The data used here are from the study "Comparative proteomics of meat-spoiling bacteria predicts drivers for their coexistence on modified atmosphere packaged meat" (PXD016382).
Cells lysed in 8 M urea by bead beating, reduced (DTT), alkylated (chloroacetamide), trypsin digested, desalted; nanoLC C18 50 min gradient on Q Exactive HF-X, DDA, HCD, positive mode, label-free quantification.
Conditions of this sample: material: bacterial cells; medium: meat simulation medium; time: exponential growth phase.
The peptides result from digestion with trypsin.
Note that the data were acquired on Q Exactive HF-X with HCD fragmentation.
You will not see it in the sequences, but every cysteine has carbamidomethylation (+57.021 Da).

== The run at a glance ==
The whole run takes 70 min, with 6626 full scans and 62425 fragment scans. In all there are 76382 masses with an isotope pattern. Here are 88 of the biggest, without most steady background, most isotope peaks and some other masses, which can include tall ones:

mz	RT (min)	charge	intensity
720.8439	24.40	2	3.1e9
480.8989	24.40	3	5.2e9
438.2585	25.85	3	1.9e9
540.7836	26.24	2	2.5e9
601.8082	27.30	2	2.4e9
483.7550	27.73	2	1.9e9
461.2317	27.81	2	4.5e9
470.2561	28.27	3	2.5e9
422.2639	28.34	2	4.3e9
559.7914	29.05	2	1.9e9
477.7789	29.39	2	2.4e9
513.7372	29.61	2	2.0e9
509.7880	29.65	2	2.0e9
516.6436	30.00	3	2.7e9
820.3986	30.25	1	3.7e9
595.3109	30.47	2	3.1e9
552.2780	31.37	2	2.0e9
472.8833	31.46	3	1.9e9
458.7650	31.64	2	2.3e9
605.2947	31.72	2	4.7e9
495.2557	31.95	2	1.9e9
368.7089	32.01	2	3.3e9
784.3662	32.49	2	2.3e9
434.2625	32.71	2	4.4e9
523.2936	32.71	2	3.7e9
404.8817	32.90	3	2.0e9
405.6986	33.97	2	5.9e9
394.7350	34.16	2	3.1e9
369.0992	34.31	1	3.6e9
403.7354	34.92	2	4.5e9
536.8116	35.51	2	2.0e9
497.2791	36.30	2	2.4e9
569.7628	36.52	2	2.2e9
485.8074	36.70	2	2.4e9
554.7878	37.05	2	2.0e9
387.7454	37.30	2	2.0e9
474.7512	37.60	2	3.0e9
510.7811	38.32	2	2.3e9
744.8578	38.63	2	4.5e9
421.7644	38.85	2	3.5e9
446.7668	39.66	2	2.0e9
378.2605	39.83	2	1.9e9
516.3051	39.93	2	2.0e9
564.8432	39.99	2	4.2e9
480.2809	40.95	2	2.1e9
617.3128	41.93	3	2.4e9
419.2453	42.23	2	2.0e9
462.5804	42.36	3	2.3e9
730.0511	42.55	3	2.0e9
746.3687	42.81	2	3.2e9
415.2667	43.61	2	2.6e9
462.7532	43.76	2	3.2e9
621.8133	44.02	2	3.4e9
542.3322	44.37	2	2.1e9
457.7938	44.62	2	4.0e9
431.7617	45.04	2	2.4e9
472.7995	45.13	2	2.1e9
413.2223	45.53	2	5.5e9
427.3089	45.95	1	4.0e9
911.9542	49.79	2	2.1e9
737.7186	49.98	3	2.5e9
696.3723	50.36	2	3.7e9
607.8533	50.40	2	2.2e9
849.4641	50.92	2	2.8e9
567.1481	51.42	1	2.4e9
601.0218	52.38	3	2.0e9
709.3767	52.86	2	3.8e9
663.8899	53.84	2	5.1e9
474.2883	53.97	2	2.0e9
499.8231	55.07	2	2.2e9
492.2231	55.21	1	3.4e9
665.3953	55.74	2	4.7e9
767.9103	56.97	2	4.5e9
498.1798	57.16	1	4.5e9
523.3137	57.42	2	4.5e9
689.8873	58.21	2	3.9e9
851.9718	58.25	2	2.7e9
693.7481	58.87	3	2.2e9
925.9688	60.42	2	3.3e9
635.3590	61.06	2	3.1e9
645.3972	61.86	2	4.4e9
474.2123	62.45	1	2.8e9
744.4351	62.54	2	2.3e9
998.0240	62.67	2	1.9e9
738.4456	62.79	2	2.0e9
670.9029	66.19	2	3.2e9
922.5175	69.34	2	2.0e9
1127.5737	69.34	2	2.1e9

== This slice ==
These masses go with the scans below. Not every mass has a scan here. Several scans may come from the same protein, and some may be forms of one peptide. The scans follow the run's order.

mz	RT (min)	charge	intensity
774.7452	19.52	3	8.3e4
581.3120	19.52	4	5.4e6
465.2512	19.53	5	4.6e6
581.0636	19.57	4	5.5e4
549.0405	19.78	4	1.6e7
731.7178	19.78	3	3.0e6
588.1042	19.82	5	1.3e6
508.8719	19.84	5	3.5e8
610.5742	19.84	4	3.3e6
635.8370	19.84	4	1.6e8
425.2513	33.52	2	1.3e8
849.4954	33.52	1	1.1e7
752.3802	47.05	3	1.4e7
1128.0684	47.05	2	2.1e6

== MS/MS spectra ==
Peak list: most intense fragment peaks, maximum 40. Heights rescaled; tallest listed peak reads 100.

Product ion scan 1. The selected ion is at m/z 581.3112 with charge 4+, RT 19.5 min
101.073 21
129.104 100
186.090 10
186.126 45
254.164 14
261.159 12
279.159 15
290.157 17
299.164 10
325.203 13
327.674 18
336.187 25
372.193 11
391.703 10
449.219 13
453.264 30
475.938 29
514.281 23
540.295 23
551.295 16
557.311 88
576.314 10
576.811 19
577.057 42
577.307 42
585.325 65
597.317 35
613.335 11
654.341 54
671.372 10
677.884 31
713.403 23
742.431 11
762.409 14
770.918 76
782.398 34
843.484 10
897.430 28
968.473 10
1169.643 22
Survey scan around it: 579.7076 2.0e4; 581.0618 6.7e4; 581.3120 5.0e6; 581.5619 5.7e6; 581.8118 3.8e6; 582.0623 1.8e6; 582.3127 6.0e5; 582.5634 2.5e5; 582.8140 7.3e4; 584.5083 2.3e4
Matched peaks:
y2 +NK	261.159
y5 +PAQ	557.311
y5^2+	279.159
y7 +GK	742.431
y8 +T	843.484
y11 +PTQ	1169.643
y11^2+	585.325
y13^2+ +GK	677.884
y14^2+ +A	713.403
y14^3+	475.938
y15^2+ +N[Deamidated]	770.918
y15^3+	514.281
b2 +RP	254.164
b3 +A	325.203
b4 +Q	453.264
b5 +S	540.295
b6 +G	597.317
b6^2+	299.164
b7 +G	654.341
b7^2+	327.674
b8 +Q	782.398
b8^2+	391.703
b9 +N[Deamidated]	897.430
b9^2+	449.219
b10 +A	968.473
y1-H2O	129.104
y3-NH3	372.193
y11-H2O^2+	576.314
y15-NH3^2+	762.409
b6-H2O^2+	290.157
prec-H2O^4+	576.811
prec-NH3^4+	577.057
int(GQ)	186.090
int(GK)	186.126
int(PTQTGK)	613.335
immonium Q	101.073
prec-NH3^4+ 13C	577.307
Possible peptides:
1) RPAQSGGQN[Deamidated]AGKPTQTGKPAQNK 99%

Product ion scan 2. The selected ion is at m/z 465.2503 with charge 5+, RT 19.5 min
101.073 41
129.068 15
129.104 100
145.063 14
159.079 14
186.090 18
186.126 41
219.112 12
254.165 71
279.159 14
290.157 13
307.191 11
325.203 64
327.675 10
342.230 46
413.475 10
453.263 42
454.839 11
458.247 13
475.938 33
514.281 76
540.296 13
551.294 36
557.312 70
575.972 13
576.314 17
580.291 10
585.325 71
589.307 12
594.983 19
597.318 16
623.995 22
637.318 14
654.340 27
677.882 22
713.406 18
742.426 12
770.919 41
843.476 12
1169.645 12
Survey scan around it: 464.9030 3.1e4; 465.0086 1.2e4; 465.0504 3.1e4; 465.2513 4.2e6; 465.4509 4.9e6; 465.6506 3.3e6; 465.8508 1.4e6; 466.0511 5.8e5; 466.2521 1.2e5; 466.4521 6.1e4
Same neutral mass as scan 1, at another charge and at about the same time. The peaks in common include scan 1's y8, y11, y11^2+, y13^2+, y14^2+, y14^3+, y15^2+ and y15^3+.
Matched peaks:
y5	557.312
y5^2+	279.159
y7 +GK	742.426
y8 +T	843.476
y11 +PTQ	1169.645
y11^2+	585.325
y13^2+ +GK	677.882
y14^2+ +A	713.406
y14^3+	475.938
y15^2+ +N[Deamidated]	770.919
y15^3+	514.281
y17^3+ +GQ	575.972
y18^3+ +G	594.983
y19^3+ +S	623.995
b2 +RP	254.165
b3 +A	325.203
b4 +Q	453.263
b5 +S	540.296
b6 +G	597.318
b7 +G	654.340
b7^2+	327.675
b18^3+	589.307
y1-H2O	129.104
y11-H2O^2+	576.314
b3-H2O	307.191
b6-NH3	580.291
b6-H2O^2+	290.157
b7-NH3	637.318
int(AG)	129.068
int(SG)	145.063
int(TG)	159.079
int(GQ)	186.090
int(GK)	186.126
immonium Q	101.073
Possible peptides:
1) RPAQSGGQN[Deamidated]AGKPTQTGKPAQNK 95%

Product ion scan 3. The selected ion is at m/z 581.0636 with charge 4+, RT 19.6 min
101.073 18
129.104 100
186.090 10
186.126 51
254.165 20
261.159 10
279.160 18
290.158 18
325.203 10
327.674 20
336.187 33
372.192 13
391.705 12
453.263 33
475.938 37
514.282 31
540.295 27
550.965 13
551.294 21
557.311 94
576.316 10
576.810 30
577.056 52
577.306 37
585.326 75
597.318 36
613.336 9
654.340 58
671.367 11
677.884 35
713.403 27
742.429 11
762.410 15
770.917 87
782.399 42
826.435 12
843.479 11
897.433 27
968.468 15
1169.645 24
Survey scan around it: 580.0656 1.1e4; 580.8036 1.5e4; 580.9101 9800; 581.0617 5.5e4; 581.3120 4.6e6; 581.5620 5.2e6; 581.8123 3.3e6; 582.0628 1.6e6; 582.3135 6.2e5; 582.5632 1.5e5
Compared with scan 2, the neutral mass is about 0.99 Da lighter. Shared peaks include scan 2's y5^2+, y7, y8, y11, y11^2+, y13^2+, y14^2+ and y14^3+.
Matched peaks:
y2 +NK	261.159
y5 +PAQ	557.311
y5^2+	279.160
y7 +GK	742.429
y8 +T	843.479
y11 +PTQ	1169.645
y11^2+	585.326
y13^2+ +GK	677.884
y14^2+ +A	713.403
y14^3+	475.938
b2 +RP	254.165
b3 +A	325.203
b4 +Q	453.263
b5 +S	540.295
b6 +G	597.318
b7 +G	654.340
b7^2+	327.674
b8 +Q	782.399
b8^2+	391.705
y1-H2O	129.104
y3-NH3	372.192
y11-H2O^2+	576.316
b6-H2O^2+	290.158
prec-NH3^4+	576.810
int(GQ)	186.090
int(GK)	186.126
int(PTQTGK)	613.336
immonium Q	101.073
prec-NH3^4+ 13C	577.056
prec-NH3^4+ 13C2	577.306
Possible peptides:
1) RPAQSGGQNAGKPTQTGKPAQNK 99%

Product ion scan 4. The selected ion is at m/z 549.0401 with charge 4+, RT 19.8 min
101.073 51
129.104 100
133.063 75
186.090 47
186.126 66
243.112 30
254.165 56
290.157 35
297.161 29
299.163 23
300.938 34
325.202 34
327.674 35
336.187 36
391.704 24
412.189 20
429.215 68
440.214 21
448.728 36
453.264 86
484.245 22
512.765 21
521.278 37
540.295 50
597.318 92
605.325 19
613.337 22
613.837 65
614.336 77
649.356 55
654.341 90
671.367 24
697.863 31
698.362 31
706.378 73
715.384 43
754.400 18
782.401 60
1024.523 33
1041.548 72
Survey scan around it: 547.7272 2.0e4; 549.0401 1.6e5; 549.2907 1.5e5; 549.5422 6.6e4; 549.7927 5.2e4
Compared with scan 3, this peptide measures about 128.09 Da lighter. Shared peaks include that scan's b3, b4, b5, b6, b7, b7^2+, b8 and b8^2+. Shifted by that mass: that scan's y2 to 133.063 (y1 here), y5 to 429.215 (y4 here), y7 to 614.336 (y6 here), y8 to 715.384 (y7 here), y11 to 1041.548 (y10 here).
Matched peaks:
y1 +N	133.063
y4 +PAQ	429.215
y6 +GK	614.336
y7 +T	715.384
y10 +PTQ	1041.548
y10^2+	521.278
y12^2+ +GK	613.837
y13^2+ +A	649.356
y14^2+ +N	706.378
b2 +RP	254.165
b3 +A	325.202
b4 +Q	453.264
b5 +S	540.295
b6 +G	597.318
b6^2+	299.163
b7 +G	654.341
b7^2+	327.674
b8 +Q	782.401
b8^2+	391.704
b9^2+ +N	448.728
b10^2+ +A	484.245
y2-H2O	243.112
y4-NH3	412.189
y7-NH3	698.362
y10-NH3	1024.523
y10-NH3^2+	512.765
y12-NH3^2+	605.325
y14-NH3^2+	697.863
b6-H2O^2+	290.157
b9-NH3^2+	440.214
int(GQ)	186.090
int(GK)	186.126
int(PAQ)	297.161
int(PTQTGK)	613.337
immonium Q	101.073
Possible peptides:
1) RPAQSGGQNAGKPTQTGKPAQN 99%

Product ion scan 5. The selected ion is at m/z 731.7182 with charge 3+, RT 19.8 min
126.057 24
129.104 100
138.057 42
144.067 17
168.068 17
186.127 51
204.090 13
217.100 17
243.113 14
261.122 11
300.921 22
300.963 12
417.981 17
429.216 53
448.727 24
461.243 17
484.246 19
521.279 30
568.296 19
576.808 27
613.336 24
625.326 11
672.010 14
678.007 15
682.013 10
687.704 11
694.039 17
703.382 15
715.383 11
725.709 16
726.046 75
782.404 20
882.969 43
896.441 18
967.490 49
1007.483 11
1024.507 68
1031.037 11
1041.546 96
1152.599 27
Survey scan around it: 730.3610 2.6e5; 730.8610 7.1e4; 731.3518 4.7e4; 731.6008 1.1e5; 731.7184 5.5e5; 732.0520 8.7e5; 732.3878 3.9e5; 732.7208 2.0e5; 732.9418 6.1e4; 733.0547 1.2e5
The same neutral mass as scan 4, in a different charge state and at about the same time. The peaks in common include scan 4's b8, b9^2+, b10^2+, y4, y7, y10 and y10^2+.
Matched peaks:
y2 +QN	261.122
y4 +PA	429.216
y7 +TGK	715.383
y10 +PTQ	1041.546
y10^2+	521.279
b8	782.404
b9 +N	896.441
b9^2+	448.727
b10 +A	967.490
b10^2+	484.246
b11 +G	1024.507
b12 +K	1152.599
b12^2+	576.808
b13^2+ +P	625.326
b18^2+	882.969
b21^2+ +PAQ	1031.037
y2-H2O	243.113
b11-NH3	1007.483
b12-NH3^2+	568.296
prec-H2O^3+	725.709
prec-NH3^3+	726.046
int(GK)	186.127
int(PTQTGK)	613.336
Possible peptides:
1) RPAQSGGQNAGKPTQTGKPAQN 90%

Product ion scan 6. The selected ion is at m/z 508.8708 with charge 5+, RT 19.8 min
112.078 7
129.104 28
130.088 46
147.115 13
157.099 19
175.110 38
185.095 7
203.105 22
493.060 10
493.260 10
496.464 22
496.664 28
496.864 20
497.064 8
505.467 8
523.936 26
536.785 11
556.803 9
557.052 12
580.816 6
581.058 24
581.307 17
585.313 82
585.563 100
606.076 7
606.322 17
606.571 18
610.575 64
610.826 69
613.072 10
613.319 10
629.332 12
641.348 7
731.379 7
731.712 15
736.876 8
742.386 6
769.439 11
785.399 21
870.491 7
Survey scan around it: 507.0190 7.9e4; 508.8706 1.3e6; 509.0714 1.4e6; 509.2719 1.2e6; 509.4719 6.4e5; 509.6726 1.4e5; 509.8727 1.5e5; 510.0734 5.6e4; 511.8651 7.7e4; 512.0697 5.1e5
Matched peaks:
y1 +K	147.115
y10^2+	536.785
y12^2+ +GQ	629.332
y14^2+ +SQ	736.876
y15^2+ +P	785.399
y15^3+	523.936
b2 +TT	203.105
y1-H2O	129.104
y1-NH3	130.088
b2-H2O	185.095
a2	175.110
prec-NH3^5+	505.467
Possible peptides:
1) TTNTRPATKPSQGQSNNTNRPAAK 90%

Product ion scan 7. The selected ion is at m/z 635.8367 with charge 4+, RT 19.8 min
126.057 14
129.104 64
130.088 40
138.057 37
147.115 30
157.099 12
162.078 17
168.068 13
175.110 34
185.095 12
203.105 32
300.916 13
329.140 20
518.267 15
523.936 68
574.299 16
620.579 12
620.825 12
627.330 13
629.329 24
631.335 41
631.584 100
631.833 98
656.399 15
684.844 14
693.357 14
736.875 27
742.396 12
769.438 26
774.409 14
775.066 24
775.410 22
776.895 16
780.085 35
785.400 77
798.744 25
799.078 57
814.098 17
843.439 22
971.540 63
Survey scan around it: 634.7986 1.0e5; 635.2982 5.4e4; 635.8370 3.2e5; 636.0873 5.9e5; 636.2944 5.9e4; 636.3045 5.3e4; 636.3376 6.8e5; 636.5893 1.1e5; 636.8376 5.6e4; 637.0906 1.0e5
Same neutral mass as scan 6, in a different charge state and at about the same time. Shared peaks include that scan's b2, y1, y12^2+, y14^2+, y15^2+ and y15^3+.
Matched peaks:
y1 +K	147.115
y6	656.399
y12^2+	629.329
y13^2+ +Q	693.357
y14^2+ +S	736.875
y15^2+ +P	785.400
y15^3+	523.936
y22^3+	780.085
b2 +TT	203.105
b5 +NTR	574.299
b7 +PA	742.396
b8 +T	843.439
b9 +K	971.540
b22^3+	775.066
b23^3+ +A	798.744
y1-H2O	129.104
y1-NH3	130.088
y13-NH3^2+	684.844
b2-H2O	185.095
a2	175.110
prec-H2O^4+	631.335
prec-NH3^4+	631.584
prec-NH3^4+ 13C	631.833
b23^3+ 13C	799.078
Possible peptides:
1) TTNTRPATKPSQGQSNNTNRPAAK 90%

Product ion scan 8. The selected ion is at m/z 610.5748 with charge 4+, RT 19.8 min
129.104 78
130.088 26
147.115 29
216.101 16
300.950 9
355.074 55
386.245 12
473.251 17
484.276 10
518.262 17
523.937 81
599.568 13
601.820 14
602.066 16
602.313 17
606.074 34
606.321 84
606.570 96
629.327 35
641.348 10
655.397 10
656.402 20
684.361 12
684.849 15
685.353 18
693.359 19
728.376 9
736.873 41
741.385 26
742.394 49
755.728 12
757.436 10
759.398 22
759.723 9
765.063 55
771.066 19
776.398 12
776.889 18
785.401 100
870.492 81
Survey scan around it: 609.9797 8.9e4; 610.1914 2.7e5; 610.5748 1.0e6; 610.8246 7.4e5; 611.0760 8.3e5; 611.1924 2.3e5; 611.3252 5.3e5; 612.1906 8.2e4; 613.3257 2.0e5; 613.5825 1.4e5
Relative to scan 6, the neutral mass is about 101.05 Da lighter. The two peak together, so the shorter may have broken off the longer in the ion source. The peaks in common include that scan's y1, y12^2+, y14^2+, y15^2+ and y15^3+.
Matched peaks:
y1 +K	147.115
y4 +PAA	386.245
y7 +TNR	757.436
y12^2+	629.327
y13^2+ +Q	693.359
y14^2+ +S	736.873
y15^2+ +P	785.401
y15^3+	523.937
b2 +TN	216.101
b4 +TR	473.251
b6 +PA	641.348
b7 +T	742.394
b8 +K	870.492
b9^2+ +P	484.276
b13^2+	684.361
b19^3+	685.353
b21^3+ +PA	741.385
b22^3+ +A	765.063
y1-H2O	129.104
y1-NH3	130.088
y13-NH3^2+	684.849
y15-H2O^2+	776.398
y15-NH3^2+	776.889
prec-H2O^4+	606.074
prec-NH3^4+	606.321
prec-NH3^4+ 13C	606.570
Possible peptides:
1) TNTRPATKPSQGQSNNTNRPAAK 99%

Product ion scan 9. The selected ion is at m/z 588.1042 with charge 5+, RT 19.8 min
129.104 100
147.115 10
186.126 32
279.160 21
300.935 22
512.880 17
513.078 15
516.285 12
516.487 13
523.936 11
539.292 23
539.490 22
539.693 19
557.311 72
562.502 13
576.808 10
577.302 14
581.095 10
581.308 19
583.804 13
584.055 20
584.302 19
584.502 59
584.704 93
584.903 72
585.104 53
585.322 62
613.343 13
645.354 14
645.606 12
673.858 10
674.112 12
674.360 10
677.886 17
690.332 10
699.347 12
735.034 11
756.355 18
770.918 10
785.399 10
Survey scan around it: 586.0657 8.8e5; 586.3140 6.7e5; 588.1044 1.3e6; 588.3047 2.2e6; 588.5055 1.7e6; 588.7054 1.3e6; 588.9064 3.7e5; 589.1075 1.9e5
Matched peaks:
y1 +K	147.115
y5	557.311
y5^2+	279.160
y11^2+	585.322
y13^2+ +GK	677.886
y15^2+ +N[Deamidated]A	770.918
y26^5+	539.292
b14^2+	756.355
y1-H2O	129.104
y11-NH3^2+	576.808
b13-NH3^2+	690.332
prec-H2O^5+	584.502
prec-NH3^5+	584.704
y26^5+ 13C	539.490
y26^5+ 13C2	539.693
prec-NH3^5+ 13C	584.903
prec-NH3^5+ 13C2	585.104
Possible peptides:
1) EDNQKRPAQSGGQN[Deamidated]AGKPTQTGKPAQNK 45%
2) EDN[Deamidated]QKRPAQSGGQNAGKPTQTGKPAQNK 10%

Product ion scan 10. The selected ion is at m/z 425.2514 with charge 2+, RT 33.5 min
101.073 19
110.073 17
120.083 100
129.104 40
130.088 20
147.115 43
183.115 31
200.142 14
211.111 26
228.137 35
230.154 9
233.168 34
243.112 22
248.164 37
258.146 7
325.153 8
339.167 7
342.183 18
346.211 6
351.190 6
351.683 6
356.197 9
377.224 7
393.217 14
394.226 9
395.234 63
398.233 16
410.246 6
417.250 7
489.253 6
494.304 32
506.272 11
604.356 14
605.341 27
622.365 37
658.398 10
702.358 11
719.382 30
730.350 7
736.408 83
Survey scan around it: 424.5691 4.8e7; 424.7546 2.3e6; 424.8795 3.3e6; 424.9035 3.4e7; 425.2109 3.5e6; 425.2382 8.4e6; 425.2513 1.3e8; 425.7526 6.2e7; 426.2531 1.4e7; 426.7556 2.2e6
Matched peaks:
y1 +K	147.115
y2 +T	248.164
y3 +F	395.234
y4 +V	494.304
y5 +Q	622.365
y6 +N	736.408
b2 +LN	228.137
b3 +Q	356.197
y1-H2O	129.104
y1-NH3	130.088
y2-H2O	230.154
y3-H2O	377.224
y5-H2O	604.356
y5-NH3	605.341
y6-NH3	719.382
b2-NH3	211.111
b3-NH3	339.167
a2	200.142
int(NQ)	243.112
int(NQV)	342.183
int(NQVF)	489.253
immonium Q	101.073
immonium F	120.083
Possible peptides:
1) LNQVFTK 99%

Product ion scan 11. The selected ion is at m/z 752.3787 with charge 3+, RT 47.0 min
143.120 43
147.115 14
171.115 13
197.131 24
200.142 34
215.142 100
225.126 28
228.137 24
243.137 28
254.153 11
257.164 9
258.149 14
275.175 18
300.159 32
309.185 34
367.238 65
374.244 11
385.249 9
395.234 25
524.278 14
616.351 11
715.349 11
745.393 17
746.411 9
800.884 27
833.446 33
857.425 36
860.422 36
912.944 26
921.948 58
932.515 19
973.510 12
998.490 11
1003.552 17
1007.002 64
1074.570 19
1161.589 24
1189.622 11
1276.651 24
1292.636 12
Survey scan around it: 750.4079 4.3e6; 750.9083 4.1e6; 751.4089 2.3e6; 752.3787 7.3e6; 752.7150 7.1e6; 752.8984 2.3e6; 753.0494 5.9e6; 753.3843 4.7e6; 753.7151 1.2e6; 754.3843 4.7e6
Matched peaks:
y1 +K	147.115
y2 +Q	275.175
y3 +V	374.244
y5 +NQ	616.351
y6 +E	745.393
y7 +D	860.422
y8 +I	973.510
y10 +ST	1161.589
y11 +M	1292.636
y12^2+ +H	715.349
y14^2+ +GN	800.884
y15^2+ +L	857.425
y16^2+ +E	921.948
y18^2+ +GI	1007.002
b2 +EL	243.137
b3 +G	300.159
y2-H2O	257.164
y2-NH3	258.149
y16-H2O^2+	912.944
y18-NH3^2+	998.490
b2-H2O	225.126
b4-H2O	395.234
b5-H2O	524.278
a2	215.142
int(LG-CO)	143.120
int(LG)	171.115
Possible peptides:
1) ELGIELGNHMSTIDENQVQK 99%
Likely interfering peptide: NLSDAAVSTVEIER (2+, m/z 752.40): b2 228.137, y6 746.411, y7 833.446, y8 932.515, y9 1003.552, y11 1189.622, y12 1276.651

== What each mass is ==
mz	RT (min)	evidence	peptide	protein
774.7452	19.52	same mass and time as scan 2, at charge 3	RPAQSGGQN[Deamidated]AGKPTQTGKPAQNK	infB
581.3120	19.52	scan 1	RPAQSGGQN[Deamidated]AGKPTQTGKPAQNK	infB
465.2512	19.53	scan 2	RPAQSGGQN[Deamidated]AGKPTQTGKPAQNK	infB
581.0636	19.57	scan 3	RPAQSGGQNAGKPTQTGKPAQNK	infB
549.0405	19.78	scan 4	RPAQSGGQNAGKPTQTGKPAQN	infB
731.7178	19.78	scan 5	RPAQSGGQNAGKPTQTGKPAQN	infB
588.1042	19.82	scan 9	EDNQKRPAQSGGQN[Deamidated]AGKPTQTGKPAQNK (only a guess)	infB, if the peptide is right
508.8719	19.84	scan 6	TTNTRPATKPSQGQSNNTNRPAAK	infB
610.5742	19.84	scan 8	TNTRPATKPSQGQSNNTNRPAAK	infB
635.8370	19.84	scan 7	TTNTRPATKPSQGQSNNTNRPAAK	infB
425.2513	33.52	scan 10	LNQVFTK	infB
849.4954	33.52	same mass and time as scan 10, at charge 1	LNQVFTK	infB
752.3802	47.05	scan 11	ELGIELGNHMSTIDENQVQK	infB
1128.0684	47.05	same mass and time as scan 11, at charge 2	ELGIELGNHMSTIDENQVQK	infB

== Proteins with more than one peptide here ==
- Scans 1, 2, 3, 4, 5, 6, 7, 8, 10 and 11: 6 peptides of Translation initiation factor IF-2 (infB, A0AAW9JZQ6). These scans cover residues 26-52 and 88-134 of its 825 residues. Scan 9 may belong here too.